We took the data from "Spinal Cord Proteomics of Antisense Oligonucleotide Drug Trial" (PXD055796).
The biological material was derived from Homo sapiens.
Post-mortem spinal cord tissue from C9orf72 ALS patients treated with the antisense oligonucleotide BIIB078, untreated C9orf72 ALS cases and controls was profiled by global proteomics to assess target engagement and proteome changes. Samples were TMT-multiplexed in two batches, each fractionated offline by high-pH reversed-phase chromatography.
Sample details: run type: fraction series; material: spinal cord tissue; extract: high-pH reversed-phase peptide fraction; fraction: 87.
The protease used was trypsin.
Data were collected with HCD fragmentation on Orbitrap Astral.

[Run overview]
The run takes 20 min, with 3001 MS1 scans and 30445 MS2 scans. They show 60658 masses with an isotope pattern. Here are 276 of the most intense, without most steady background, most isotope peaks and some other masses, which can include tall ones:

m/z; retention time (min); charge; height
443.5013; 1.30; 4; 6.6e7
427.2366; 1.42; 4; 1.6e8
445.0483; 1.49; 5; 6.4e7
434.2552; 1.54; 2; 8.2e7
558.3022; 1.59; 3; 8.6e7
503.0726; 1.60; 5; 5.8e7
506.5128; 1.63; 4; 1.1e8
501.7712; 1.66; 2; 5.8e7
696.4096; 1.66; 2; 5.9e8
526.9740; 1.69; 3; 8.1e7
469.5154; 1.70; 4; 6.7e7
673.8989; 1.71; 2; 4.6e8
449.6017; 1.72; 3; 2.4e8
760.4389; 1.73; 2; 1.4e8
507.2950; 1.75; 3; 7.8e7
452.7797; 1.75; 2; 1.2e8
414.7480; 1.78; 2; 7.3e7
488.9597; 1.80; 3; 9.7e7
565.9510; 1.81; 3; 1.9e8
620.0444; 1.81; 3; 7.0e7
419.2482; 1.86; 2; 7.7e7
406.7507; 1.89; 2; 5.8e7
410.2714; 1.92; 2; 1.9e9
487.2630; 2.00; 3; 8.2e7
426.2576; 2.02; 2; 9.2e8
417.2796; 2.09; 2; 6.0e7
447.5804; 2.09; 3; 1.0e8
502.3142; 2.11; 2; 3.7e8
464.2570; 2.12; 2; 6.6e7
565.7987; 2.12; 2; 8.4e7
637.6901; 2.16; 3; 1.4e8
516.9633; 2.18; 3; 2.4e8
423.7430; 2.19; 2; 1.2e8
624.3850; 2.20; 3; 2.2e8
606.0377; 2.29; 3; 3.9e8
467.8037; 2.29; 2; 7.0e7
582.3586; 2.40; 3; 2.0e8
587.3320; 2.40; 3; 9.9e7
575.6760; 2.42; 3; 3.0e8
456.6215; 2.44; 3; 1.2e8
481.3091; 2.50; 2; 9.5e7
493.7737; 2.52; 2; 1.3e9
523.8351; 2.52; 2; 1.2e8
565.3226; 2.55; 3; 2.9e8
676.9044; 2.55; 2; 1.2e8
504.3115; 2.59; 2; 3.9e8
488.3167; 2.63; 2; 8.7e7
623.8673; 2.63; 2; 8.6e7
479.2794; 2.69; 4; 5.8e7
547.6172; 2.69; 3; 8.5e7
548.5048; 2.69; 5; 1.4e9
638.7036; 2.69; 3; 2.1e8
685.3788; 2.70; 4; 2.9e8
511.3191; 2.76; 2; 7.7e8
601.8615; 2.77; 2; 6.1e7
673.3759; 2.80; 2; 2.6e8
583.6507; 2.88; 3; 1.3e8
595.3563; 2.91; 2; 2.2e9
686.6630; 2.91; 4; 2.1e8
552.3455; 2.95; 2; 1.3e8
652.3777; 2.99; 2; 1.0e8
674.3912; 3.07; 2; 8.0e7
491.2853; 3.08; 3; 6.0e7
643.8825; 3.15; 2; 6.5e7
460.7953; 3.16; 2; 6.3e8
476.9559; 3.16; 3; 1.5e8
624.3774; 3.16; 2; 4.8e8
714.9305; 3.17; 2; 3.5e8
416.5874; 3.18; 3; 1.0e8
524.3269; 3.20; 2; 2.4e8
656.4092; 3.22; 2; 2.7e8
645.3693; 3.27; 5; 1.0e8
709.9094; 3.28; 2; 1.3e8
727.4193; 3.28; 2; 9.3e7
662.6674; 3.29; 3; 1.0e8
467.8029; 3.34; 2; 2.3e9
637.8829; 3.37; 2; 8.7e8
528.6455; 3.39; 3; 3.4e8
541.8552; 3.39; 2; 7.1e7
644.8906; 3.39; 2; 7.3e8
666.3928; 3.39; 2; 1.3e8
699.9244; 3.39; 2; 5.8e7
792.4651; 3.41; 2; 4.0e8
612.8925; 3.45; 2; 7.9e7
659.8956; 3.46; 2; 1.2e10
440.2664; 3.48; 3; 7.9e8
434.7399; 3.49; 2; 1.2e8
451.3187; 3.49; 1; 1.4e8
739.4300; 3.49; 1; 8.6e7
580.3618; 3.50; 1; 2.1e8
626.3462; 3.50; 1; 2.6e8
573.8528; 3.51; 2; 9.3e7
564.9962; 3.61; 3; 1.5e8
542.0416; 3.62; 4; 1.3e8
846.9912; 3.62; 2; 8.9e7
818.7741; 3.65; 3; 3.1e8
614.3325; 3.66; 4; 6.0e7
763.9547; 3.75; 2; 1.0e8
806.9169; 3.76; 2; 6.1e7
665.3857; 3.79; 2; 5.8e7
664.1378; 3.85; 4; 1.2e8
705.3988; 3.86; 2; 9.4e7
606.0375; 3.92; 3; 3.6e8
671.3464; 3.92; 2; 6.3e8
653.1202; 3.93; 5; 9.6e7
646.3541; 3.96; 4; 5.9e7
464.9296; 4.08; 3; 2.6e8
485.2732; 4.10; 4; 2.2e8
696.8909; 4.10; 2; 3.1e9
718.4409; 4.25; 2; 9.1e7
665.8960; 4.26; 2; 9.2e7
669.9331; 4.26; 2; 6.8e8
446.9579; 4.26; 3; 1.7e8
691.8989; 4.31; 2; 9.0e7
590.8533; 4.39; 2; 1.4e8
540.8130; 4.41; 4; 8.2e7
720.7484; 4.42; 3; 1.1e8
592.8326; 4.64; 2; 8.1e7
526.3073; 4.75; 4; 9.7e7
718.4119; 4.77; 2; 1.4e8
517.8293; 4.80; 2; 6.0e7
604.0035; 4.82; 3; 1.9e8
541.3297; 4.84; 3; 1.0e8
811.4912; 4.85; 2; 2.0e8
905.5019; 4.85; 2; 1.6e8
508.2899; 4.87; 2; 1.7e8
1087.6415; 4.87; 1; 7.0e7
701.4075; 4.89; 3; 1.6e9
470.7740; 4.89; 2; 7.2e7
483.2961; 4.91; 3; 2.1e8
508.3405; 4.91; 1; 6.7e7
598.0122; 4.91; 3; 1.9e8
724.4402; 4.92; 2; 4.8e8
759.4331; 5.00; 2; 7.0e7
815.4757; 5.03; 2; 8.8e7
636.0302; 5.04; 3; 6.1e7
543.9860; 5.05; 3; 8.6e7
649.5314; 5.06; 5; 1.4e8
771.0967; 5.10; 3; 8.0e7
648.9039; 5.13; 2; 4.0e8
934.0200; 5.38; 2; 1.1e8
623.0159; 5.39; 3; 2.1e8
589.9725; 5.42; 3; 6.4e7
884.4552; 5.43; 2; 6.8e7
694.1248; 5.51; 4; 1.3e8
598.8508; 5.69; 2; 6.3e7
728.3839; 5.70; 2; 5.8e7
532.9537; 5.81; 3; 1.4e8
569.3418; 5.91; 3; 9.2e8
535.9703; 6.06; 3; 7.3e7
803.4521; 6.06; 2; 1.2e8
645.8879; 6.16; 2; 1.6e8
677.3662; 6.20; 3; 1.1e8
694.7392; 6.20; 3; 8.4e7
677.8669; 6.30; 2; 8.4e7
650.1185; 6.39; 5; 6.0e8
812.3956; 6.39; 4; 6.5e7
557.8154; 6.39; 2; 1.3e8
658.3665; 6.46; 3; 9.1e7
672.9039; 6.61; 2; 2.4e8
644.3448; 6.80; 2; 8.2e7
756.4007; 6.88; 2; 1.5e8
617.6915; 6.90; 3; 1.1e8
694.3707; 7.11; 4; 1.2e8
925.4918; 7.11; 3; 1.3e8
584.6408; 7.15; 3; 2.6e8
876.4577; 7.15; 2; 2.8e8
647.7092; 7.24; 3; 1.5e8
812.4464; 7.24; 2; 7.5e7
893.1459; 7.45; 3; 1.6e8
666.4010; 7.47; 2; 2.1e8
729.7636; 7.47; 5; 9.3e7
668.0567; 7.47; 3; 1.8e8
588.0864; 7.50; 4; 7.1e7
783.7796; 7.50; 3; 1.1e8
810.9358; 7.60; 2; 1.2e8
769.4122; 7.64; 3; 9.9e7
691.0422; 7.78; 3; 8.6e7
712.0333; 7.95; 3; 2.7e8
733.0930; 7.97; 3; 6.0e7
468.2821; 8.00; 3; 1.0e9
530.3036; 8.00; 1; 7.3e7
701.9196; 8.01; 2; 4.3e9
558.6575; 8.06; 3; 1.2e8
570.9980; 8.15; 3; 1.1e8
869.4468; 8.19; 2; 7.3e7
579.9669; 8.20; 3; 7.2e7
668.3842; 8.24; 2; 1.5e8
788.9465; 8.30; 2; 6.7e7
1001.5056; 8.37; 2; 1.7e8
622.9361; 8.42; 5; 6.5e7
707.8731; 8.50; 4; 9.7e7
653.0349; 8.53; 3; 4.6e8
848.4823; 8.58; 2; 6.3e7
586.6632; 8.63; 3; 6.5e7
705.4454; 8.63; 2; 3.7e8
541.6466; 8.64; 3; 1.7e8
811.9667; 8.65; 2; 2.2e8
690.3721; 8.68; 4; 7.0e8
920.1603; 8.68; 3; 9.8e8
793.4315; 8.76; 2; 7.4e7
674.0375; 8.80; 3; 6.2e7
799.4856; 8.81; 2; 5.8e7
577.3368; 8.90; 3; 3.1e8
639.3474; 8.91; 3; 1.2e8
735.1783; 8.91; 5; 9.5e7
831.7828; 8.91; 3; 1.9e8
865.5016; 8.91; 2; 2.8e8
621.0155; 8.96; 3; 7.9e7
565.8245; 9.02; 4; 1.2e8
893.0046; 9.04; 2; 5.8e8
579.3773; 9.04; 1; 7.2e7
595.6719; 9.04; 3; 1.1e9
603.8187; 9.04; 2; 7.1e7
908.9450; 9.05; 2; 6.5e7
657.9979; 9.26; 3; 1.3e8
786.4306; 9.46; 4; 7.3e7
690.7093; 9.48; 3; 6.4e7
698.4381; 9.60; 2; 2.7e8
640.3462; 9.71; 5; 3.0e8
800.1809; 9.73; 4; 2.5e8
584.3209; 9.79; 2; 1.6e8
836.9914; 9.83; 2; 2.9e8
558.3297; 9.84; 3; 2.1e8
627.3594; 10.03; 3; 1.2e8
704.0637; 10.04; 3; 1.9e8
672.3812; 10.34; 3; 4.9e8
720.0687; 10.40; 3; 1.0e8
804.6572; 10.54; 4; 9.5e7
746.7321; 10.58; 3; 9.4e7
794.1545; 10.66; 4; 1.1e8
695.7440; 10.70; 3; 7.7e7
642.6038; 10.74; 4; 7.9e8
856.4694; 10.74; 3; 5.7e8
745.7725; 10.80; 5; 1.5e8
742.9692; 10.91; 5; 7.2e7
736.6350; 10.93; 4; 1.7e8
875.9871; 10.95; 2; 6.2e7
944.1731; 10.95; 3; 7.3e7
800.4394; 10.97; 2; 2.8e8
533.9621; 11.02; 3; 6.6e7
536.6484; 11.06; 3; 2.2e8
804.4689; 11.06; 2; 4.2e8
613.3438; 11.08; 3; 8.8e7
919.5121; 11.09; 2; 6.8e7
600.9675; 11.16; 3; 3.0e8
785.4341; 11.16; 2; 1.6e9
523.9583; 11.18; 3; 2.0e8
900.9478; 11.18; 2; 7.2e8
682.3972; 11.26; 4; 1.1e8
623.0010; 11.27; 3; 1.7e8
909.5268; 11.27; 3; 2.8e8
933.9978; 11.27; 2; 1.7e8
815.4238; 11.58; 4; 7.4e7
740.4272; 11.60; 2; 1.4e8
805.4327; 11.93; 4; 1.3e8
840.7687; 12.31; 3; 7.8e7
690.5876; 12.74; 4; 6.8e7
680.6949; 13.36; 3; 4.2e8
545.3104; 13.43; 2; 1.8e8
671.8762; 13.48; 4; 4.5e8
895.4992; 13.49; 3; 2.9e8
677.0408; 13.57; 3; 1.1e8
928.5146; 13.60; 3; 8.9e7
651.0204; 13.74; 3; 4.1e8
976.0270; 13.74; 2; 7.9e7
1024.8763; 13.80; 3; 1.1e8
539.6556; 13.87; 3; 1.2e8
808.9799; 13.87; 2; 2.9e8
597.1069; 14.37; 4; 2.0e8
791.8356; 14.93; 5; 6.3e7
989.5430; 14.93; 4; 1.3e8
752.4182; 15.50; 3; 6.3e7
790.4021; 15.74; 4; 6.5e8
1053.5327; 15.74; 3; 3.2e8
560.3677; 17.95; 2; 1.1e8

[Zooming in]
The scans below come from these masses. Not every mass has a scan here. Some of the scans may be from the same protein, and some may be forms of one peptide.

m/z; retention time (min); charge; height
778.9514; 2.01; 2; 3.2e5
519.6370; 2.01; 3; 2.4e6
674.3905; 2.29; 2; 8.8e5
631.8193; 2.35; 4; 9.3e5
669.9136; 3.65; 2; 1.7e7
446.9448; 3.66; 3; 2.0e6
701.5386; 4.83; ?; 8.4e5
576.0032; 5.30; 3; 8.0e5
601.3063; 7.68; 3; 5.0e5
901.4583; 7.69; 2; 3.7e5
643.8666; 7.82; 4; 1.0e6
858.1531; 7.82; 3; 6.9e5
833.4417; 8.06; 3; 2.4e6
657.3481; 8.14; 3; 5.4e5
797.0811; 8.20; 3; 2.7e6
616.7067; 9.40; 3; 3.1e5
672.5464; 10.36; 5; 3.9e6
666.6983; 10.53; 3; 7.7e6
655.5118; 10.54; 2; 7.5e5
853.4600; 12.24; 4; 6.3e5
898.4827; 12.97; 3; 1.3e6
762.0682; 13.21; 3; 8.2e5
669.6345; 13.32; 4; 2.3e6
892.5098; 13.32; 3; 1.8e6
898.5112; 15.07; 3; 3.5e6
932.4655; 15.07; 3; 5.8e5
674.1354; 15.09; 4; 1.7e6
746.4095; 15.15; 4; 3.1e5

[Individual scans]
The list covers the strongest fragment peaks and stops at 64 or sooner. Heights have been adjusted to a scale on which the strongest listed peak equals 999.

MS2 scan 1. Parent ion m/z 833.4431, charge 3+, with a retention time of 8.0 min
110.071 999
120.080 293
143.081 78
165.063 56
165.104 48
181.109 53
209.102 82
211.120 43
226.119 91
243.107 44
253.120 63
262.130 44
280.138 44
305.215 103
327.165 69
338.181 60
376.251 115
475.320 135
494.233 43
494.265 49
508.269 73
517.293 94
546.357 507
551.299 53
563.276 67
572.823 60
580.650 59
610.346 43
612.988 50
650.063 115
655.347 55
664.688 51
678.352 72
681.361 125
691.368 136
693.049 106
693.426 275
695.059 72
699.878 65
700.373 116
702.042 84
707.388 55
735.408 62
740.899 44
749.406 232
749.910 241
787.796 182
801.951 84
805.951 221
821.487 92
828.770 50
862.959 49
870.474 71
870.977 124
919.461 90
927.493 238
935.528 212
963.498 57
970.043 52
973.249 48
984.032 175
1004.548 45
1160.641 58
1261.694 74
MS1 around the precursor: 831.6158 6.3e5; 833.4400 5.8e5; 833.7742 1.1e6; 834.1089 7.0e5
Candidate sequences:
1. (tmtpro)-AVAFQNPQTHVIENLHAAAY: 0.99
Protein: Cytochrome b-c1 complex subunit 2, mitochondrial (UQCRC2, P22695)
Peak assignments: 253.120 -> y2+, 376.251 -> b1+, 475.320 -> b2+, 546.357 -> b3+, 693.426 -> b4+, 821.487 -> b5+, 935.528 -> b6+, 1160.641 -> b8+, 1261.694 -> b9+, 699.878 -> b10++, 749.406 -> b11++, 805.951 -> b12++, 870.474 -> b13++, 927.493 -> b14++, 984.032 -> b15++, 691.368 -> b10-NH3++, 740.899 -> b11-NH3++, 143.081 -> AA internal, 181.109 -> HA-CO internal, 209.102 -> HA internal, 226.119 -> PQ internal, 243.107 -> QN internal, 280.138 -> HAA internal, 327.165 -> PQT internal, 338.181 -> THV internal, 494.233 -> ENLH internal, 110.071 -> H immonium, 120.080 -> F immonium, 305.215 -> tag ion, 749.910 -> b11++ iso1, 870.977 -> b13++ iso1

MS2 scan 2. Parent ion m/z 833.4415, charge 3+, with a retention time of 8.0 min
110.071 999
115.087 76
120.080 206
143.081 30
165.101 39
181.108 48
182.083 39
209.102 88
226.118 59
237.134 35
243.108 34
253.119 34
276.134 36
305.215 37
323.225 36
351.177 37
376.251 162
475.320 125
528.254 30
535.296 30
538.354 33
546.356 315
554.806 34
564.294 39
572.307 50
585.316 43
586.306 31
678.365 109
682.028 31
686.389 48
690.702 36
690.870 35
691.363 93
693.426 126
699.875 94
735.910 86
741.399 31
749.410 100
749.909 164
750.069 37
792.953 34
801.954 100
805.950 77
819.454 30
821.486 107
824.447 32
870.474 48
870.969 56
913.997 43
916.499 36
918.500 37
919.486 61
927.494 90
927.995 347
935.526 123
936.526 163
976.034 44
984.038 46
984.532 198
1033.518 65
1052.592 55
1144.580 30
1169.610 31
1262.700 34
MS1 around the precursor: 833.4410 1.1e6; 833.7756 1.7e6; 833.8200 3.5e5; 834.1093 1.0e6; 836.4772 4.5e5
Same precursor as scan 1 and at about the same time. Shared peaks include that scan's b6+, b10++, b11++, b12++, b13++, b14++, b15++ and y2+.
Candidate sequences:
1. (tmtpro)-AVAFQNPQTHVIENLHAAAY: 0.99
Protein: Cytochrome b-c1 complex subunit 2, mitochondrial (UQCRC2, P22695)
Peak assignments: 182.083 -> y1+, 253.119 -> y2+, 376.251 -> b1+, 475.320 -> b2+, 546.356 -> b3+, 693.426 -> b4+, 821.486 -> b5+, 935.526 -> b6+, 699.875 -> b10++, 749.410 -> b11++, 805.950 -> b12++, 870.474 -> b13++, 927.494 -> b14++, 984.038 -> b15++, 918.500 -> b6-NH3+, 690.870 -> b10-H2O++, 691.363 -> b10-NH3++, 115.087 -> AA-CO internal, 143.081 -> AA internal, 181.108 -> HA-CO internal, 209.102 -> HA internal, 226.118 -> PQ internal, 237.134 -> HV internal, 243.108 -> QN internal, 276.134 -> FQ internal, 351.177 -> HAAA internal, 110.071 -> H immonium, 120.080 -> F immonium, 305.215 -> tag ion, 749.909 -> b11++ iso1, 870.969 -> b13++ iso1

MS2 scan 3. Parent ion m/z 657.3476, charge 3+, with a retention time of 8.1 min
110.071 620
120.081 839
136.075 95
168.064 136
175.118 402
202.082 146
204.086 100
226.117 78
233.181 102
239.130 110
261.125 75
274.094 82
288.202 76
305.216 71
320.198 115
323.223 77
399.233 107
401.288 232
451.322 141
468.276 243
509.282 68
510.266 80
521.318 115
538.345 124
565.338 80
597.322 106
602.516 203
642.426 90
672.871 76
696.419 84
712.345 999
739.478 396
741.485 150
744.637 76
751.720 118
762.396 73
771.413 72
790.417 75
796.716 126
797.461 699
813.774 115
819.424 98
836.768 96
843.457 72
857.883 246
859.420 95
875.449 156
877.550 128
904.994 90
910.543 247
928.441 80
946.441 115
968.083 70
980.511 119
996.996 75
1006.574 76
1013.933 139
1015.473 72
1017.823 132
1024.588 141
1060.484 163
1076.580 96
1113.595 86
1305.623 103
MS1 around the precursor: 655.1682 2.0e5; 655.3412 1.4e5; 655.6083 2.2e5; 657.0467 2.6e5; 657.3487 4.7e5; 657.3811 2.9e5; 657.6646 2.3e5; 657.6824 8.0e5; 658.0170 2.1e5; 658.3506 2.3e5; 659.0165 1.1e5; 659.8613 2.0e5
Candidate sequences:
1. (tmtpro)-YEDFSNLGTTHLLR: 0.99
Protein: Cytochrome b-c1 complex subunit 2, mitochondrial (UQCRC2, P22695)
Peak assignments: 175.118 -> y1+, 288.202 -> y2+, 401.288 -> y3+, 538.345 -> y4+, 320.198 -> y5++, 797.461 -> y7+, 399.233 -> y7++, 910.543 -> y8+, 1024.588 -> y9+, 468.276 -> b1+, 597.322 -> b2+, 712.345 -> b3+, 859.420 -> b4+, 946.441 -> b5+, 1060.484 -> b6+, 521.318 -> y4-NH3+, 1006.574 -> y9-H2O+, 928.441 -> b5-H2O+, 202.082 -> SN internal, 110.071 -> H immonium, 120.081 -> F immonium, 136.075 -> Y immonium, 305.216 -> tag ion

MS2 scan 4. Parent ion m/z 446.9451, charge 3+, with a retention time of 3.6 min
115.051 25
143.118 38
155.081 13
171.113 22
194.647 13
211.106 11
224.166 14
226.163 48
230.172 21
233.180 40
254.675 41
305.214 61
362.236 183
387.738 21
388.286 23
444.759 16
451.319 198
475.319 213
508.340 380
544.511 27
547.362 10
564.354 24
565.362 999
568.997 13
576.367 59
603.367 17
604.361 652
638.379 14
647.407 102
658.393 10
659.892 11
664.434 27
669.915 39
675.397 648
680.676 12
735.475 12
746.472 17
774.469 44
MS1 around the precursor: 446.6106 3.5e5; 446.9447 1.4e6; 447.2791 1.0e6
Candidate sequences:
1. (tmtpro)-GIEAVGGK(tmtpro): 0.99
Protein: Cytochrome b-c1 complex subunit 2, mitochondrial (UQCRC2, P22695)
Peak assignments: 451.319 -> y1+, 226.163 -> y1++, 508.340 -> y2+, 254.675 -> y2++, 565.362 -> y3+, 664.434 -> y4+, 735.475 -> y5+, 362.236 -> b1+, 475.319 -> b2+, 604.361 -> b3+, 675.397 -> b4+, 774.469 -> b5+, 647.407 -> y4-NH3+, 576.367 -> a3+, 746.472 -> a5+, 669.915 -> parent++, 115.051 -> GG internal, 143.118 -> AV-CO internal, 171.113 -> AV internal, 305.214 -> tag ion

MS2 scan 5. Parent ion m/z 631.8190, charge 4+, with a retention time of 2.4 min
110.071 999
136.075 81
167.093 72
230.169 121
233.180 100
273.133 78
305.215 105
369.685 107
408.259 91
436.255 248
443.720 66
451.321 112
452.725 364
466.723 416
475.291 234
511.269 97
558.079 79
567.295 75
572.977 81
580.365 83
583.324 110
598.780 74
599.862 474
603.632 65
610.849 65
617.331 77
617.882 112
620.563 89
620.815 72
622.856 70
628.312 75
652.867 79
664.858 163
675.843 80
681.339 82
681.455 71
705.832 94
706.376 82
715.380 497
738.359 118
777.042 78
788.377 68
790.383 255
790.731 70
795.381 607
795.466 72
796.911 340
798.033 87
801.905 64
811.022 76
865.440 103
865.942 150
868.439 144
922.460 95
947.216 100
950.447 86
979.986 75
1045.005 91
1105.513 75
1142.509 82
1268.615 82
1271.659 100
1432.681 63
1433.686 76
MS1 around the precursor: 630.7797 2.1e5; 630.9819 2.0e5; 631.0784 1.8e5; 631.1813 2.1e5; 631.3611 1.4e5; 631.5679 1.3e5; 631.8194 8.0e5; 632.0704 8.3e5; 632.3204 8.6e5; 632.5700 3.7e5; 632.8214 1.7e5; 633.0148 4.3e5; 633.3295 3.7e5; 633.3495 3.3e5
Candidate sequences:
1. (tmtpro)-MMNGGHYTYSENRVEK(tmtpro): 0.99
Protein: Parkinson disease protein 7 (PARK7, Q99497)
Peak assignments: 451.321 -> y1+, 580.365 -> y2+, 475.291 -> y5++, 583.324 -> y7++, 664.858 -> y8++, 715.380 -> y9++, 796.911 -> y10++, 865.440 -> y11++, 922.460 -> y13++, 1045.005 -> y15++, 436.255 -> b1+, 567.295 -> b2+, 681.339 -> b3+, 738.359 -> b4+, 795.381 -> b5+, 466.723 -> b6++, 598.780 -> b8++, 706.376 -> y9-H2O++, 408.259 -> a1+, 110.071 -> H immonium, 136.075 -> Y immonium, 305.215 -> tag ion, 865.942 -> y11++ iso1

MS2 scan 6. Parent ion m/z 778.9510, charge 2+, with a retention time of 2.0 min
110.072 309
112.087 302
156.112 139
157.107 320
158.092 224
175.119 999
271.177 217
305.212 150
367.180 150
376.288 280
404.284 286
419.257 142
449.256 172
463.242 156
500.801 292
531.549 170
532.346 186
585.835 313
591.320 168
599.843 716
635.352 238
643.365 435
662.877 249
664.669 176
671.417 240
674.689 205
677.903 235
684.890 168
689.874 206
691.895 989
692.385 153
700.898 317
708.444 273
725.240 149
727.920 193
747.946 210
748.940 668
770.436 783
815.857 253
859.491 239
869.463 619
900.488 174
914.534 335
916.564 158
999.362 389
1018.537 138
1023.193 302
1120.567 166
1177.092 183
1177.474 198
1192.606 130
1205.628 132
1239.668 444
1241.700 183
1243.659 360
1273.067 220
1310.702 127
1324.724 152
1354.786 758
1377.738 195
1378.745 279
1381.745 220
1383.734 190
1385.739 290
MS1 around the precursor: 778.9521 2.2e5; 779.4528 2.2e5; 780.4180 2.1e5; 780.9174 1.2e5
Candidate sequences:
1. (tmtpro)-VQRPEFHALR: 0.99
Protein: Aminoacylase-1 (ACY1, Q03154)
Peak assignments: 175.119 -> y1+, 643.365 -> y5+, 869.463 -> y7+, 404.284 -> b1+, 532.346 -> b2+, 914.534 -> b5+, 599.843 -> b7++, 635.352 -> b8++, 691.895 -> b9++, 157.107 -> y1-H2O+, 158.092 -> y1-NH3+, 271.177 -> y2-NH3+, 671.417 -> b3-NH3+, 449.256 -> b5-NH3++, 591.320 -> b7-NH3++, 376.288 -> a1+, 770.436 -> parent-NH3++, 110.072 -> H immonium, 112.087 -> R-NH3 immonium, 305.212 -> tag ion

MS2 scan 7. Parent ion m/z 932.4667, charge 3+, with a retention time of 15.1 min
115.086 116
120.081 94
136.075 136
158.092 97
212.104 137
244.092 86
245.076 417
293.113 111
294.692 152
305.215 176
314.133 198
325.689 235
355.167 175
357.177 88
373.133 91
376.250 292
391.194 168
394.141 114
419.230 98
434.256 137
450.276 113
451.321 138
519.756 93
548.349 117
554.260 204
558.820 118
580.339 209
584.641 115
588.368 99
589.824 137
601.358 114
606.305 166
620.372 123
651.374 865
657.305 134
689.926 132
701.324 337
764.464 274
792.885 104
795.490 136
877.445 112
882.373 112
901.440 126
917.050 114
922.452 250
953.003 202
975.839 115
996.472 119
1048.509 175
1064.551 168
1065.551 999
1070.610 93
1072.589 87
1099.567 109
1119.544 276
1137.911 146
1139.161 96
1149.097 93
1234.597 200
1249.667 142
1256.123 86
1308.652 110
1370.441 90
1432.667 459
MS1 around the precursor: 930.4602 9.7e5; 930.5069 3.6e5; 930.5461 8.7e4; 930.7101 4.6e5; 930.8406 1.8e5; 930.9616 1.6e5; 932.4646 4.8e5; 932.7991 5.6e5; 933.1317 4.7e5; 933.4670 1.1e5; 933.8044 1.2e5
Candidate sequences:
1. (tmtpro)-AGFALDEGIANPTDAFTVFYSER: 0.99
Protein: Aminoacylase-1 (ACY1, Q03154)
Peak assignments: 391.194 -> y3+, 554.260 -> y4+, 701.324 -> y5+, 901.440 -> y7+, 1048.509 -> y8+, 1119.544 -> y9+, 1432.667 -> y12+, 376.250 -> b1+, 580.339 -> b3+, 651.374 -> b4+, 764.464 -> b5+, 1065.551 -> b8+, 1249.667 -> b10+, 158.092 -> y1-NH3+, 212.104 -> NP internal, 245.076 -> DE internal, 314.133 -> PTD internal, 419.230 -> AFTV internal, 120.081 -> F immonium, 136.075 -> Y immonium, 305.215 -> tag ion

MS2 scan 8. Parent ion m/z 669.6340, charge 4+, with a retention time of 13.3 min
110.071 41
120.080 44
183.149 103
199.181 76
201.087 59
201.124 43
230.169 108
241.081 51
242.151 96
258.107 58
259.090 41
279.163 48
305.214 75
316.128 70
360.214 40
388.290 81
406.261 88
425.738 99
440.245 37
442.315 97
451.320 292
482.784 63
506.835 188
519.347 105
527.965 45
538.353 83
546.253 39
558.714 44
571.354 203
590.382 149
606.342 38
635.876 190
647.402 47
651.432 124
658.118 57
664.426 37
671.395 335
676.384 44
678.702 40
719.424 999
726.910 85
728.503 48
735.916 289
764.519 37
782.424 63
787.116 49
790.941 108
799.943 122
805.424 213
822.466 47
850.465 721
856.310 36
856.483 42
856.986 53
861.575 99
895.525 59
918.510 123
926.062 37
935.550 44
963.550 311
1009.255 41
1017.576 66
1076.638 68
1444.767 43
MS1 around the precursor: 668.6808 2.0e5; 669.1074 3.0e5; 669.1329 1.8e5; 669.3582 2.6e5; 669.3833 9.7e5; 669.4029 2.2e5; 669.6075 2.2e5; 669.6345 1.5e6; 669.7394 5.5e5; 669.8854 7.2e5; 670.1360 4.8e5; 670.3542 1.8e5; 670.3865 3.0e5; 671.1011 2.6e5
Candidate sequences:
1. (tmtpro)-TLAEMLLQEAEEEK(tmtpro)K(tmtpro) isolated at M+1: 0.99
Protein: Olfactomedin-like protein 1 (OLFML1, Q6UWY5)
Peak assignments: 451.320 -> y1+, 442.315 -> y2++, 506.835 -> y3++, 571.354 -> y4++, 635.876 -> y5++, 671.395 -> y6++, 735.916 -> y7++, 799.943 -> y8++, 856.483 -> y9++, 406.261 -> b1+, 519.347 -> b2+, 590.382 -> b3+, 719.424 -> b4+, 850.465 -> b5+, 963.550 -> b6+, 1076.638 -> b7+, 726.910 -> y7-H2O++, 790.941 -> y8-H2O++, 822.466 -> a5+, 935.550 -> a6+, 201.087 -> AE internal, 241.081 -> EE-H2O internal, 242.151 -> LQ internal, 258.107 -> QE internal, 259.090 -> EE internal, 305.214 -> tag ion, 856.986 -> y9++ iso1

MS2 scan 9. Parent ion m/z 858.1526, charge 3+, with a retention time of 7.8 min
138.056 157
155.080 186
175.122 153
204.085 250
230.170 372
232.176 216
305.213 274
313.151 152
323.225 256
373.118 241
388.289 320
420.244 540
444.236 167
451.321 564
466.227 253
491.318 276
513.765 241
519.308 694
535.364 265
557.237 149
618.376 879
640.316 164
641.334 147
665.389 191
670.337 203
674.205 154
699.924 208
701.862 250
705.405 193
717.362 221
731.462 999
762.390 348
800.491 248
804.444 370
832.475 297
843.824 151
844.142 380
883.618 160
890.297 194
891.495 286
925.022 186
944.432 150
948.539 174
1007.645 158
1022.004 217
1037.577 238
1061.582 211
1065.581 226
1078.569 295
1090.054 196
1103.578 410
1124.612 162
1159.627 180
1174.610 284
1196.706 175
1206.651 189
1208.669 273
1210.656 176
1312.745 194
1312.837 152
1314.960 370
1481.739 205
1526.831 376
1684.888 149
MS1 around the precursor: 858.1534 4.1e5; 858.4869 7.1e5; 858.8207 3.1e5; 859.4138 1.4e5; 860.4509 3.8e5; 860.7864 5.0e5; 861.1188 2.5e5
Candidate sequences:
1. (tmtpro)-DVVIC(cam)PDASLEDAK(tmtpro)K(tmtpro): 0.99
Protein: Parkinson disease protein 7 (PARK7, Q99497)
Peak assignments: 451.321 -> y1+, 883.618 -> y2+, 699.924 -> y7++, 420.244 -> b1+, 519.308 -> b2+, 618.376 -> b3+, 731.462 -> b4+, 891.495 -> b5+, 1103.578 -> b7+, 1174.610 -> b8+, 1061.582 -> b14++, 832.475 -> y10-H2O++, 491.318 -> a2+, 373.118 -> C(cam)PD internal, 305.213 -> tag ion

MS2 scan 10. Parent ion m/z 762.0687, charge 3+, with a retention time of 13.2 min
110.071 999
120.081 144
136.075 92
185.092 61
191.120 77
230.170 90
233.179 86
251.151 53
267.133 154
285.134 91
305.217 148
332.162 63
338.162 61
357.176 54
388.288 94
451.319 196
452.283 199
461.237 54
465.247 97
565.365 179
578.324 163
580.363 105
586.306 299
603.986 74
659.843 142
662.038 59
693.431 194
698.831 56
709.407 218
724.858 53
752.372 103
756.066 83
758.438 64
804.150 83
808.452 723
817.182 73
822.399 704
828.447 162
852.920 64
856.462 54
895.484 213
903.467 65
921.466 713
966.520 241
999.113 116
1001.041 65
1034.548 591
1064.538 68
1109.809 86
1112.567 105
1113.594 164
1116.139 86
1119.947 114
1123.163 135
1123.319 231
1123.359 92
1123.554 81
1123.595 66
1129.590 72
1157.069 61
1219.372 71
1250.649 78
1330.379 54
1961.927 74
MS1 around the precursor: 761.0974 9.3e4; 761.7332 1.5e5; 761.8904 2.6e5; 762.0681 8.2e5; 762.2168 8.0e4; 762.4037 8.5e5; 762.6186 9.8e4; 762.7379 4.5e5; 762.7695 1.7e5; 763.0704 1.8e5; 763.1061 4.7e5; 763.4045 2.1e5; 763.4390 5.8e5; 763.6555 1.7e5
Candidate sequences:
1. (tmtpro)-C(cam)IEDVIHFAWEEK(tmtpro): 0.99
Protein: Alanine aminotransferase 2 (GPT2, Q8TD30)
Peak assignments: 451.319 -> y1+, 580.363 -> y2+, 709.407 -> y3+, 895.484 -> y4+, 966.520 -> y5+, 1113.594 -> y6+, 1250.649 -> y7+, 465.247 -> b1+, 578.324 -> b2+, 822.399 -> b4+, 921.466 -> b5+, 1034.548 -> b6+, 586.306 -> b7++, 659.843 -> b8++, 852.920 -> b11++, 903.467 -> b5-H2O+, 756.066 -> parent-H2O+++, 251.151 -> IH internal, 285.134 -> HF internal, 110.071 -> H immonium, 120.081 -> F immonium, 305.217 -> tag ion

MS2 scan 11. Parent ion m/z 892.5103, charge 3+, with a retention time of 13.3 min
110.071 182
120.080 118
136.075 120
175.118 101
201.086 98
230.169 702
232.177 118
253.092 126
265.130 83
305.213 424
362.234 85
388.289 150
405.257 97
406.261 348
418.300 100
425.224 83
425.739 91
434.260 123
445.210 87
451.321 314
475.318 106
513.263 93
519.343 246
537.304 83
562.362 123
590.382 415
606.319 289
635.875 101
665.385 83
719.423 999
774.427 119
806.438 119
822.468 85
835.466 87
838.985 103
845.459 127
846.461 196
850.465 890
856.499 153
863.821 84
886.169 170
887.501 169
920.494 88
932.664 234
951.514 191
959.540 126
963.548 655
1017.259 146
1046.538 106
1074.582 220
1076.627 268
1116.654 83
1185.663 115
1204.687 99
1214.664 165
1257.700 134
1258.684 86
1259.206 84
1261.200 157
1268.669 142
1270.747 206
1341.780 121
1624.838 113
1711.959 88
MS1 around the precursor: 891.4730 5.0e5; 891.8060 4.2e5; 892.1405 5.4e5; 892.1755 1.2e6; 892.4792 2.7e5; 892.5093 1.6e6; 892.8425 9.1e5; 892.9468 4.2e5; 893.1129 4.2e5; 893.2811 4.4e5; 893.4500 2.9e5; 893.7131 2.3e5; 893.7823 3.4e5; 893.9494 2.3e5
Candidate sequences:
1. (tmtpro)-TLAEMLLQEAEEEK(tmtpro)K(tmtpro) isolated at M+1: 0.99
Protein: Olfactomedin-like protein 1 (OLFML1, Q6UWY5)
Peak assignments: 451.321 -> y1+, 1270.747 -> y5+, 635.875 -> y5++, 1341.780 -> y6+, 1711.959 -> y9+, 406.261 -> b1+, 519.343 -> b2+, 590.382 -> b3+, 719.423 -> b4+, 850.465 -> b5+, 963.548 -> b6+, 1076.627 -> b7+, 1204.687 -> b8+, 822.468 -> a5+, 886.169 -> parent-H2O+++, 201.086 -> AE internal, 445.210 -> LAEM internal, 305.213 -> tag ion

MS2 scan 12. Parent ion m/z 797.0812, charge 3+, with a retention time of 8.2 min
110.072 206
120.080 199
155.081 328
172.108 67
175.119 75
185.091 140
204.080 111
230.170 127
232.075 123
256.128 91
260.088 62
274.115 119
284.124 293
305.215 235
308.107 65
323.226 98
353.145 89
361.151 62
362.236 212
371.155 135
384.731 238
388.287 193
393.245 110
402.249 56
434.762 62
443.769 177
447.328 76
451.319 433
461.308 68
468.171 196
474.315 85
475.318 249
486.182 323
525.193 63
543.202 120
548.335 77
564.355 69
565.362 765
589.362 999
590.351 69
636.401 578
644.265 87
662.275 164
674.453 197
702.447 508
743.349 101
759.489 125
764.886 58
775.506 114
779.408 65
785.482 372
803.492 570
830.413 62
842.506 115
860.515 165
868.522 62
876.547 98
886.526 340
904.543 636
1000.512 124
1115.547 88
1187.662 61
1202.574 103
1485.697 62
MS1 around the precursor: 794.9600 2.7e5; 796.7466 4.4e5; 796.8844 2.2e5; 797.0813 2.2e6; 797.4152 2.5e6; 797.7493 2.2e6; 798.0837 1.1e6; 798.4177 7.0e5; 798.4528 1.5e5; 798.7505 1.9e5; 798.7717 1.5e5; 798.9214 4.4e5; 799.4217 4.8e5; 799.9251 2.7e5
Candidate sequences:
1. (tmtpro)-GLNLTTPGESDGFC(cam)ANK(tmtpro): 0.99
Protein: Coronin-7 (CORO7, P57737)
Peak assignments: 451.319 -> y1+, 565.362 -> y2+, 636.401 -> y3+, 1000.512 -> y6+, 1115.547 -> y7+, 1202.574 -> y8+, 1485.697 -> y11+, 743.349 -> y11++, 362.236 -> b1+, 475.318 -> b2+, 589.362 -> b3+, 702.447 -> b4+, 803.492 -> b5+, 904.543 -> b6+, 1187.662 -> b9+, 548.335 -> y2-NH3+, 779.408 -> y4-NH3+, 785.482 -> b5-H2O+, 886.526 -> b6-H2O+, 447.328 -> a2+, 674.453 -> a4+, 876.547 -> a6+, 155.081 -> PG internal, 204.080 -> C(cam)A-CO internal, 232.075 -> C(cam)A internal, 256.128 -> TPG internal, 260.088 -> SDG internal, 284.124 -> PGE internal, 308.107 -> FC(cam) internal, 371.155 -> PGES internal, 486.182 -> PGESD internal, 543.202 -> PGESDG internal, 120.080 -> F immonium, 305.215 -> tag ion

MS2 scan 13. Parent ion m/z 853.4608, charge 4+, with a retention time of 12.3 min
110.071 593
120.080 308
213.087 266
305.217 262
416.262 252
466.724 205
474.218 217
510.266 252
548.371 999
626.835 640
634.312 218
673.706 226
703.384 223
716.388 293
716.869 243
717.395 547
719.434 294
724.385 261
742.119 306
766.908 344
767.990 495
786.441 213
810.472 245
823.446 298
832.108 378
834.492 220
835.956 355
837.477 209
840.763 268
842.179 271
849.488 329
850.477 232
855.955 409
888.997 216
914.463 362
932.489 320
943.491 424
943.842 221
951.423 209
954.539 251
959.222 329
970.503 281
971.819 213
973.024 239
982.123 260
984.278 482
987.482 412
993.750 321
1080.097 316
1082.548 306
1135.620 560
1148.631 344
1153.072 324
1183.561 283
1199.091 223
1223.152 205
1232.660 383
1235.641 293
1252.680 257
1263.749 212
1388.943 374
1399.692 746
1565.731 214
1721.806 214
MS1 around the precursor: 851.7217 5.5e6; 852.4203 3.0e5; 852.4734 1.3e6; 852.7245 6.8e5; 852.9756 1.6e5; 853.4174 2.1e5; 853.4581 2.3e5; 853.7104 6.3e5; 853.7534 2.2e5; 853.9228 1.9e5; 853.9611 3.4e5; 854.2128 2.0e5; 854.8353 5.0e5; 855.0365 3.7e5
Candidate sequences:
1. (tmtpro)-LVQSTDGYAGHVIIETVAPNSPAAIADLQR: 0.60
Protein: PDZ domain-containing protein 8 (PDZD8, Q8NEN9), if the peptide is right
Peak assignments: 416.262 -> y3+, 786.441 -> y7+, 954.539 -> y9+, 1252.680 -> y12+, 626.835 -> y12++, 766.908 -> b12++, 823.446 -> b13++, 1080.097 -> b18++, 1235.641 -> y12-NH3+, 703.384 -> y14-NH3++, 1223.152 -> y24-H2O++, 110.071 -> H immonium, 305.217 -> tag ion

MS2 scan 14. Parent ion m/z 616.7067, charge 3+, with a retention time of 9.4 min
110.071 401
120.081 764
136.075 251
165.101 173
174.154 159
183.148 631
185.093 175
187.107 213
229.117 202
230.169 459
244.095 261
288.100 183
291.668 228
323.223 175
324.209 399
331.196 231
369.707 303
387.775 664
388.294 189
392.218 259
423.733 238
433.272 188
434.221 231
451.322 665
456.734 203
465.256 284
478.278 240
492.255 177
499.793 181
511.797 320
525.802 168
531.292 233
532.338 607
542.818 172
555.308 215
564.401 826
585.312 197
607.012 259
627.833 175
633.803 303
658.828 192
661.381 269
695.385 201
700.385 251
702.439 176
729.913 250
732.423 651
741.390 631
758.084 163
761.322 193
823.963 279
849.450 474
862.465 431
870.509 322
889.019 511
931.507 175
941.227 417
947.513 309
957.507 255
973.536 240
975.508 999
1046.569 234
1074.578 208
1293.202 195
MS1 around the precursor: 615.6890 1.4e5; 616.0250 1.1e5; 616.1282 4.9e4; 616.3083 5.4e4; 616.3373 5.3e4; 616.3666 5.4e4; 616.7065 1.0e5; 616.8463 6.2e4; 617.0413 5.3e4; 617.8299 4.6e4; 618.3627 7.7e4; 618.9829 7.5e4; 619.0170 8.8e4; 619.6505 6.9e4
Candidate sequences:
1. (tmtpro)-INAENEVPILK(tmtpro): 0.95
Protein: Centrosomal protein of 170 kDa protein B (CEP170B, Q9Y4F5)
Peak assignments: 451.322 -> y1+, 564.401 -> y2+, 387.775 -> y4++, 532.338 -> b2+, 732.423 -> b4+, 975.508 -> b6+, 1074.578 -> b7+, 957.507 -> b6-H2O+, 947.513 -> a6+

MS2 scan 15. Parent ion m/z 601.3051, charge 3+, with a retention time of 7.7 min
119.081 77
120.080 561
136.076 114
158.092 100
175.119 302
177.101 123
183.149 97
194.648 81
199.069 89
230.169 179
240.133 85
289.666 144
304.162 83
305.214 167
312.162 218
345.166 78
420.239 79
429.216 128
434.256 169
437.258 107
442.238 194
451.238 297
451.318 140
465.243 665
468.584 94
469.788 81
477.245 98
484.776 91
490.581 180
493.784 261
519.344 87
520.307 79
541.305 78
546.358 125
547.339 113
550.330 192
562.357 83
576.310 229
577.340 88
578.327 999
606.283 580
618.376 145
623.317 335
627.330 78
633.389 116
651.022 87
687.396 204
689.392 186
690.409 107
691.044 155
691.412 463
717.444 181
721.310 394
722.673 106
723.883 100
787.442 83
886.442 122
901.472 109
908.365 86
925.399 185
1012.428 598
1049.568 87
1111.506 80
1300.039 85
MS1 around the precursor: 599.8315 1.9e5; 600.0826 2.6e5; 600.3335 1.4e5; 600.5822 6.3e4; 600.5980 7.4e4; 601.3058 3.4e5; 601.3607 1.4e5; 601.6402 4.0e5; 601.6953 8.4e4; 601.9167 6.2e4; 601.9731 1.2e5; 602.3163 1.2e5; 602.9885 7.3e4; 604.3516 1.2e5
Candidate sequences:
1. (tmtpro)-C(cam)LLVSGFDSQSER: 0.99
Protein: Coronin-7 (CORO7, P57737)
Peak assignments: 175.119 -> y1+, 304.162 -> y2+, 606.283 -> y5+, 721.310 -> y6+, 925.399 -> y8+, 1012.428 -> y9+, 1111.506 -> y10+, 465.243 -> b1+, 578.327 -> b2+, 691.412 -> b3+, 158.092 -> y1-NH3+, 908.365 -> y8-NH3+, 550.330 -> a2+, 120.080 -> F immonium, 305.214 -> tag ion

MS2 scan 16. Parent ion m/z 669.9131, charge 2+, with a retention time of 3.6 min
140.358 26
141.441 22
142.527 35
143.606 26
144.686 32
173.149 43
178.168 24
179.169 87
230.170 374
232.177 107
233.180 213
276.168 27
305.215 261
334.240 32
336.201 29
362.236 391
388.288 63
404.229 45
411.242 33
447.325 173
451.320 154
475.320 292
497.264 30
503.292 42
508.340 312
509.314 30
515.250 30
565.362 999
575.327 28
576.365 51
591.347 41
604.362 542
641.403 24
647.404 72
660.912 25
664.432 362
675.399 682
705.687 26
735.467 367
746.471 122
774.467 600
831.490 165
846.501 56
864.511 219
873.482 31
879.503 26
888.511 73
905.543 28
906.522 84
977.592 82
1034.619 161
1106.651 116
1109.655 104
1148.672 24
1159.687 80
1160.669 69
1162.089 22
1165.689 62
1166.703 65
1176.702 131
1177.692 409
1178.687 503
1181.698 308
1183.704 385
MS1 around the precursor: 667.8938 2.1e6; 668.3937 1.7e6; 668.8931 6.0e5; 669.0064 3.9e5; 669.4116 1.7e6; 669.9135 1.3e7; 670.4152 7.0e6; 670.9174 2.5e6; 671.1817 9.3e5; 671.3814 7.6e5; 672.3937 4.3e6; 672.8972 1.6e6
Same neutral mass as scan 4, in a different charge state and at about the same time. The peaks in common include scan 4's b3+, b4+, b5+, y1+, y2+, y3+, y4+ and y5+.
Candidate sequences:
1. (tmtpro)-GIEAVGGK(tmtpro): 0.99
Protein: Cytochrome b-c1 complex subunit 2, mitochondrial (UQCRC2, P22695)
Peak assignments: 451.320 -> y1+, 508.340 -> y2+, 565.362 -> y3+, 664.432 -> y4+, 735.467 -> y5+, 864.511 -> y6+, 977.592 -> y7+, 362.236 -> b1+, 475.320 -> b2+, 604.362 -> b3+, 675.399 -> b4+, 774.467 -> b5+, 831.490 -> b6+, 888.511 -> b7+, 647.404 -> y4-NH3+, 846.501 -> y6-H2O+, 334.240 -> a1+, 447.325 -> a2+, 576.365 -> a3+, 746.471 -> a5+, 660.912 -> parent-H2O++, 305.215 -> tag ion

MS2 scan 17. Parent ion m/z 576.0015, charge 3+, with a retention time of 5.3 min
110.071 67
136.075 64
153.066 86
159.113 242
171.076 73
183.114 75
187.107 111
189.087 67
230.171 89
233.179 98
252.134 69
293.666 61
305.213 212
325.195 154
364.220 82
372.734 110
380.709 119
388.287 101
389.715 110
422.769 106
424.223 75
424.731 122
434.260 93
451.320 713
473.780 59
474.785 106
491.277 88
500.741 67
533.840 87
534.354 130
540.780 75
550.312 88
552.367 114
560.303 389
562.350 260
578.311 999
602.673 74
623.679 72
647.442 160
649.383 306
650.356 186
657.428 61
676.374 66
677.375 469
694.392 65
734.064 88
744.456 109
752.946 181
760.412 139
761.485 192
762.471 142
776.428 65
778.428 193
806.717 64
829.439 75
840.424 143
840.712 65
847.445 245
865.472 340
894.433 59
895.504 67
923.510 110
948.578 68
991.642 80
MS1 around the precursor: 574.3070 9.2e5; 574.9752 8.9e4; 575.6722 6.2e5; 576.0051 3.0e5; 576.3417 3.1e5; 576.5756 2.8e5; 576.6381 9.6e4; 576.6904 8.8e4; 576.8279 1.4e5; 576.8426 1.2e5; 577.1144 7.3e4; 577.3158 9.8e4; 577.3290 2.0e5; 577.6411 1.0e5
Candidate sequences:
1. (tmtpro)-EGSVTSVN(-nh3)LTK(tmtpro): 0.75
Protein: Aminoacylase-1 (ACY1, Q03154), if the peptide is right
Peak assignments: 451.320 -> y1+, 552.367 -> y2+, 762.471 -> y4+, 948.578 -> y6+, 474.785 -> y6++, 434.260 -> b1+, 491.277 -> b2+, 578.311 -> b3+, 677.375 -> b4+, 778.428 -> b5+, 865.472 -> b6+, 534.354 -> y2-H2O+, 647.442 -> y3-H2O+, 744.456 -> y4-H2O+, 372.734 -> y4-H2O++, 560.303 -> b3-H2O+, 760.412 -> b5-H2O+, 847.445 -> b6-H2O+, 550.312 -> a3+, 649.383 -> a4+, 159.113 -> SV-CO internal, 171.076 -> TS-H2O internal, 187.107 -> SV internal, 189.087 -> TS internal, 305.213 -> tag ion

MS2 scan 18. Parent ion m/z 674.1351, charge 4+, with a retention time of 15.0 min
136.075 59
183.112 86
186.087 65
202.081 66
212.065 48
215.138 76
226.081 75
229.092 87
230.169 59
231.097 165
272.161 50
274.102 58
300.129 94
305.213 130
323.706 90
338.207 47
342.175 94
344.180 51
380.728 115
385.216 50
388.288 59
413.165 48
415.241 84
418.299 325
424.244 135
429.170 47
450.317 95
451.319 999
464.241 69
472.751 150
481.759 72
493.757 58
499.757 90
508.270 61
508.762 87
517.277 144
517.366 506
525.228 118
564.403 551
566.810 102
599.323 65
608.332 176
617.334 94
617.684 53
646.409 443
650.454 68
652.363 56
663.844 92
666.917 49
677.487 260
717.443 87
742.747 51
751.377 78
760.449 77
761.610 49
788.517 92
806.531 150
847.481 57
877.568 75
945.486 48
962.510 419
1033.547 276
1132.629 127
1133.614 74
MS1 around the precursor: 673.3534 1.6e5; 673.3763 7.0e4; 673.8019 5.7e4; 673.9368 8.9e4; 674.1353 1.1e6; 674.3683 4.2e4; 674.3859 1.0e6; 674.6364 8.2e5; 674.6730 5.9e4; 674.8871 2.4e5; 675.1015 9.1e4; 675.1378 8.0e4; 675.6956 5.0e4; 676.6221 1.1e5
Candidate sequences:
1. (tmtpro)-IVENSDAVTEILNNAELLK(tmtpro): 0.99
Protein: 26S proteasome non-ATPase regulatory subunit 5 (PSMD5, Q16401)
Peak assignments: 451.319 -> y1+, 564.403 -> y2+, 677.487 -> y3+, 806.531 -> y4+, 877.568 -> y5+, 418.299 -> b1+, 517.366 -> b2+, 646.409 -> b3+, 760.449 -> b4+, 847.481 -> b5+, 962.510 -> b6+, 1033.547 -> b7+, 788.517 -> y4-H2O+, 945.486 -> b6-NH3+, 186.087 -> NA internal, 202.081 -> NS internal, 229.092 -> NN internal, 231.097 -> TE internal, 272.161 -> AVT internal, 274.102 -> SDA internal, 300.129 -> NNA internal, 342.175 -> LNN internal, 344.180 -> TEI internal, 429.170 -> NNAE internal, 305.213 -> tag ion

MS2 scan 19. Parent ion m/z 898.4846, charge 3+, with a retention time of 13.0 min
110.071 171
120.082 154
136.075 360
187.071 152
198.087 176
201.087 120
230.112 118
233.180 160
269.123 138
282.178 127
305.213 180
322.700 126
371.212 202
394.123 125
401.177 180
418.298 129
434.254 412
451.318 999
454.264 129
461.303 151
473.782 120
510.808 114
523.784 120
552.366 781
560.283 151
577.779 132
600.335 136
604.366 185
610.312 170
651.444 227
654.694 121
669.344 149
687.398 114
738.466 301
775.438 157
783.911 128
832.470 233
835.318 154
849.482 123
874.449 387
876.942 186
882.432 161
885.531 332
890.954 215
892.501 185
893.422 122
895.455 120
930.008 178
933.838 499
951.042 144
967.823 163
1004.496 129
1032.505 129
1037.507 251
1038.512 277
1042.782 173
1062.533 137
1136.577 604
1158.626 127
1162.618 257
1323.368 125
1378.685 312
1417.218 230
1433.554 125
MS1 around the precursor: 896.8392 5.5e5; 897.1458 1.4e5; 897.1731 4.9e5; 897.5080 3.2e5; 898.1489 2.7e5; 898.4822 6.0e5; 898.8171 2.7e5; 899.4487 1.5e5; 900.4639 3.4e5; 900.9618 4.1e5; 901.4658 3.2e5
Candidate sequences:
1. (tmtpro)-LEDVALGC(cam)LATSNTEYLSK(tmtpro) isolated at M+1: 0.35
Protein: PDZ domain-containing protein 8 (PDZD8, Q8NEN9), if the peptide is right
Peak assignments: 451.318 -> y1+, 651.444 -> y3+, 1158.626 -> y7+, 874.449 -> y13++, 418.298 -> b1+, 832.470 -> b5+, 1162.618 -> b8+, 136.075 -> Y immonium, 305.213 -> tag ion

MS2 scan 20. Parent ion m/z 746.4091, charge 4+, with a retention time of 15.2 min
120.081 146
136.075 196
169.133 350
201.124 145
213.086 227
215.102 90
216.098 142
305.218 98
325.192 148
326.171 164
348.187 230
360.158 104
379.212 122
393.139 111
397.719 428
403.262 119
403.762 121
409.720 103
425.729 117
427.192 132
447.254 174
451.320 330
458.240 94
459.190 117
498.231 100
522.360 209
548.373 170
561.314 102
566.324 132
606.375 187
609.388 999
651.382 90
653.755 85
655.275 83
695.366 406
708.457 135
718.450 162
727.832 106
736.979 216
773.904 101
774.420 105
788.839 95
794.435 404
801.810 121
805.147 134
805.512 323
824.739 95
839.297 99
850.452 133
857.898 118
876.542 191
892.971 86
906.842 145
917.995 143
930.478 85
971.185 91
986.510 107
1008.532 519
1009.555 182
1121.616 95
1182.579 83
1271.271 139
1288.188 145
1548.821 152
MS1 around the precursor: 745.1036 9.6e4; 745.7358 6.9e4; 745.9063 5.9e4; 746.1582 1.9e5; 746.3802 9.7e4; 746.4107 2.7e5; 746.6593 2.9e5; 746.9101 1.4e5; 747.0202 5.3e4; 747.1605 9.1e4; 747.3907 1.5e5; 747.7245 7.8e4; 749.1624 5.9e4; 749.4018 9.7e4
Candidate sequences:
1. (tmtpro)-NFEVVDLVDVNTPDLMAPVSAK(tmtpro) isolated at M+1: 0.99
Protein: Thioredoxin-interacting protein (TXNIP, Q9H3M7)
Peak assignments: 451.320 -> y1+, 522.360 -> y2+, 609.388 -> y3+, 708.457 -> y4+, 805.512 -> y5+, 403.262 -> y5++, 876.542 -> y6+, 774.420 -> y12++, 566.324 -> b2+, 695.366 -> b3+, 794.435 -> b4+, 1008.532 -> b6+, 1121.616 -> b7+, 1548.821 -> b11+, 326.171 -> PDL internal, 360.158 -> DLM internal, 120.081 -> F immonium, 403.762 -> y5++ iso1

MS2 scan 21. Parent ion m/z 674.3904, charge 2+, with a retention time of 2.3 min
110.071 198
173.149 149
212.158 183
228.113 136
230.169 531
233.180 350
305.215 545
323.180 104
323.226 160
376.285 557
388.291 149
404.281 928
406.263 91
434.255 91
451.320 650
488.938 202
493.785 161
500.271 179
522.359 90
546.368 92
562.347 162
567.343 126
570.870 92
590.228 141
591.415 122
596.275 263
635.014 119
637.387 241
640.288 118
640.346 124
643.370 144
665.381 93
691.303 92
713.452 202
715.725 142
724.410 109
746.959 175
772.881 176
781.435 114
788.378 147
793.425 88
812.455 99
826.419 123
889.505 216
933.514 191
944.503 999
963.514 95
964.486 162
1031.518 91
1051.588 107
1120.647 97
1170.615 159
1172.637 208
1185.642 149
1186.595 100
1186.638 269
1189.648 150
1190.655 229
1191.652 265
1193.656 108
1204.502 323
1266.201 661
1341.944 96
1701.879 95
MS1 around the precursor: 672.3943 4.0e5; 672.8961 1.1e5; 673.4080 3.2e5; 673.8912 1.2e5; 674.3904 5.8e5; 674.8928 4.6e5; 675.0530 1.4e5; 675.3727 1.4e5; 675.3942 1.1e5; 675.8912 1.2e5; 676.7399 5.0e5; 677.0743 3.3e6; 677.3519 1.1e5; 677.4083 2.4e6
Candidate sequences:
1. (tmtpro)-VYGSGEK(tmtpro): 0.99
Protein: Thioredoxin-interacting protein (TXNIP, Q9H3M7)
Peak assignments: 451.320 -> y1+, 637.387 -> y3+, 724.410 -> y4+, 781.435 -> y5+, 944.503 -> y6+, 404.281 -> b1+, 567.343 -> b2+, 562.347 -> y2-H2O+, 376.285 -> a1+, 665.381 -> parent-H2O++, 305.215 -> tag ion

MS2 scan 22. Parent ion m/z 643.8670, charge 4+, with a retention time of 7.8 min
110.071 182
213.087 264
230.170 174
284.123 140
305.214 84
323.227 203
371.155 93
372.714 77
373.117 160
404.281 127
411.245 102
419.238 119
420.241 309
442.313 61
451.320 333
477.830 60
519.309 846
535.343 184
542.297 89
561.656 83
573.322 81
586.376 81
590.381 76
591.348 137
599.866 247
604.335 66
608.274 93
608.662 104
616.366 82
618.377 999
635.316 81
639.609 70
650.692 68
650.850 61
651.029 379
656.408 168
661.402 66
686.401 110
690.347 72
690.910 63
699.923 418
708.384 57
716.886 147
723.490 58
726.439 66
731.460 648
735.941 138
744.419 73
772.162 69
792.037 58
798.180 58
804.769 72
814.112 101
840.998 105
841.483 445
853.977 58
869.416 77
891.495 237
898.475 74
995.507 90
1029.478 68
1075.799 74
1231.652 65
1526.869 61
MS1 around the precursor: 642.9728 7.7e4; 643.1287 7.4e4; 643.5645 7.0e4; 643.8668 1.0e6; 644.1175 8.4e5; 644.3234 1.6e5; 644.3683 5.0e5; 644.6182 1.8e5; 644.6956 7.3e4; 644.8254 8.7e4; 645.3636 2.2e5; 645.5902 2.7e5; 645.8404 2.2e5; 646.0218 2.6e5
The same neutral mass as scan 9, in a different charge state and at about the same time. Recurring here: that scan's b1+, b2+, b3+, b4+, b5+, y1+ and y7++.
Candidate sequences:
1. (tmtpro)-DVVIC(cam)PDASLEDAK(tmtpro)K(tmtpro): 0.99
Protein: Parkinson disease protein 7 (PARK7, Q99497)
Peak assignments: 451.320 -> y1+, 442.313 -> y2++, 477.830 -> y3++, 535.343 -> y4++, 599.866 -> y5++, 656.408 -> y6++, 699.923 -> y7++, 841.483 -> y10++, 420.241 -> b1+, 519.309 -> b2+, 618.377 -> b3+, 731.460 -> b4+, 891.495 -> b5+, 591.348 -> y5-NH3++, 726.439 -> y8-H2O++, 590.381 -> a3+, 639.609 -> parent-NH3++++, 213.087 -> PD internal, 284.123 -> PDA internal, 371.155 -> PDAS internal, 373.117 -> C(cam)PD internal, 305.214 -> tag ion

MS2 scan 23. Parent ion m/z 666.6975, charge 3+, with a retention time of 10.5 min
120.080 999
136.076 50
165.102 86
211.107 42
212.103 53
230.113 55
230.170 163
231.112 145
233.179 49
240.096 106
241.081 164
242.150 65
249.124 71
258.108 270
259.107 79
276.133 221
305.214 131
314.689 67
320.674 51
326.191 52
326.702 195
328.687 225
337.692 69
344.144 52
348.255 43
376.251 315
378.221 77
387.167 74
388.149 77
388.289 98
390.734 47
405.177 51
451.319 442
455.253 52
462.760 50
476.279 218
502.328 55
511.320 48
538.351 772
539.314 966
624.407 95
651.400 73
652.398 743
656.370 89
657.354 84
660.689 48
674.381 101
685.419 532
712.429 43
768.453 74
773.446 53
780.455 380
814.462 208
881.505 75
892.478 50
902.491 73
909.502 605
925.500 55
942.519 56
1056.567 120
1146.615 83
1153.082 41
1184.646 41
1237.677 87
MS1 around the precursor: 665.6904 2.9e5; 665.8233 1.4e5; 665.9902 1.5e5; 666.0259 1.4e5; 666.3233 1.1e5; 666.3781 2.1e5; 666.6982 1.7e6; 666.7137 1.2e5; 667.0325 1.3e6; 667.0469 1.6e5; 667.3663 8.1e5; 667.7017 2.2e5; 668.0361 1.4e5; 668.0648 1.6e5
Candidate sequences:
1. (tmtpro)-AYIQEFQEFSK(tmtpro): 0.99
Protein: Olfactomedin-like protein 1 (OLFML1, Q6UWY5)
Peak assignments: 451.319 -> y1+, 538.351 -> y2+, 685.419 -> y3+, 814.462 -> y4+, 942.519 -> y5+, 376.251 -> b1+, 539.314 -> b2+, 652.398 -> b3+, 780.455 -> b4+, 909.502 -> b5+, 1056.567 -> b6+, 925.500 -> y5-NH3+, 462.760 -> y5-H2O++, 892.478 -> b5-NH3+, 348.255 -> a1+, 511.320 -> a2+, 624.407 -> a3+, 881.505 -> a5+, 660.689 -> parent-H2O+++, 230.113 -> QE-CO internal, 240.096 -> QE-H2O internal, 242.150 -> IQ internal, 258.108 -> QE internal, 276.133 -> FQ internal, 387.167 -> QEF-H2O internal, 405.177 -> QEF internal, 120.080 -> F immonium, 136.076 -> Y immonium, 305.214 -> tag ion

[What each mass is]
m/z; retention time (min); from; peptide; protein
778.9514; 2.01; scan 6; (tmtpro)-VQRPEFHALR; ACY1
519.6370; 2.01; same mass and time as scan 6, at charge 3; (tmtpro)-VQRPEFHALR; ACY1
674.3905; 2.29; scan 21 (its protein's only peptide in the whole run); (tmtpro)-VYGSGEK(tmtpro); TXNIP (rests on one peptide)
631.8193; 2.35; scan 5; (tmtpro)-MMNGGHYTYSENRVEK(tmtpro); PARK7
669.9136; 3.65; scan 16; (tmtpro)-GIEAVGGK(tmtpro); UQCRC2
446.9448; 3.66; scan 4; (tmtpro)-GIEAVGGK(tmtpro); UQCRC2
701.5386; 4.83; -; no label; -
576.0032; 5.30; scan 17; (tmtpro)-EGSVTSVN(-nh3)LTK(tmtpro) (uncertain); ACY1, if the peptide is right
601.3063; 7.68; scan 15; (tmtpro)-C(cam)LLVSGFDSQSER; CORO7
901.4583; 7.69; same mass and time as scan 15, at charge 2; (tmtpro)-C(cam)LLVSGFDSQSER; CORO7
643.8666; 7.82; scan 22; (tmtpro)-DVVIC(cam)PDASLEDAK(tmtpro)K(tmtpro); PARK7
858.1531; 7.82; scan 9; (tmtpro)-DVVIC(cam)PDASLEDAK(tmtpro)K(tmtpro); PARK7
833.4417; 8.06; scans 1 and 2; (tmtpro)-AVAFQNPQTHVIENLHAAAY; UQCRC2
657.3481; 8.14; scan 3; (tmtpro)-YEDFSNLGTTHLLR; UQCRC2
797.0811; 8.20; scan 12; (tmtpro)-GLNLTTPGESDGFC(cam)ANK(tmtpro); CORO7
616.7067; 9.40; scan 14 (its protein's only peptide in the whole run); (tmtpro)-INAENEVPILK(tmtpro); CEP170B (rests on one peptide)
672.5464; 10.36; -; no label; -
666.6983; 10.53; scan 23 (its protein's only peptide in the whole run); (tmtpro)-AYIQEFQEFSK(tmtpro); OLFML1 (rests on one peptide)
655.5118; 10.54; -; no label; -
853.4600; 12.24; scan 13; (tmtpro)-LVQSTDGYAGHVIIETVAPNSPAAIADLQR (uncertain); PDZD8, if the peptide is right
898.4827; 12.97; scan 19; (tmtpro)-LEDVALGC(cam)LATSNTEYLSK(tmtpro) isolated at M+1 (only a guess); PDZD8, if the peptide is right
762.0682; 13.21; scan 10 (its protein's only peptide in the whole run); (tmtpro)-C(cam)IEDVIHFAWEEK(tmtpro); GPT2 (rests on one peptide)
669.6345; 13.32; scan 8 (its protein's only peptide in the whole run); (tmtpro)-TLAEMLLQEAEEEK(tmtpro)K(tmtpro) isolated at M+1; OLFML1 (rests on one peptide)
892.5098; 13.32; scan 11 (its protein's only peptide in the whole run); (tmtpro)-TLAEMLLQEAEEEK(tmtpro)K(tmtpro) isolated at M+1; OLFML1 (rests on one peptide)
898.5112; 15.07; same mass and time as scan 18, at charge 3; (tmtpro)-IVENSDAVTEILNNAELLK(tmtpro); PSMD5
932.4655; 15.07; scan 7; (tmtpro)-AGFALDEGIANPTDAFTVFYSER; ACY1
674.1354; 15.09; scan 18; (tmtpro)-IVENSDAVTEILNNAELLK(tmtpro); PSMD5
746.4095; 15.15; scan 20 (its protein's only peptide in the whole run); (tmtpro)-NFEVVDLVDVNTPDLMAPVSAK(tmtpro) isolated at M+1; TXNIP (rests on one peptide)

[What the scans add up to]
- Scans 1, 2, 3, 4 and 16: 3 peptides of Cytochrome b-c1 complex subunit 2, mitochondrial (UQCRC2, P22695). These scans cover residues 71-84, 102-109 and 163-182 of its 453 residues.
- Scans 5, 9 and 22: 2 peptides of Parkinson disease protein 7 (PARK7, Q99497). These scans cover residues 49-63 and 133-148 of its 189 residues.
- Scans 6 and 7: 2 peptides of Aminoacylase-1 (ACY1, Q03154). These scans cover residues 159-191 of its 408 residues. Scan 17 may belong here too.
- Scans 8, 11 and 23: 2 peptides of Olfactomedin-like protein 1 (OLFML1, Q6UWY5). These scans cover residues 55-65 and 118-132 of its 402 residues.
- Scans 12 and 15: 2 peptides of Coronin-7 (CORO7, P57737). These scans cover residues 492-508 and 695-707 of its 925 residues.
- Scans 20 and 21: 2 peptides of Thioredoxin-interacting protein (TXNIP, Q9H3M7). These scans cover residues 20-26 and 142-163 of its 391 residues.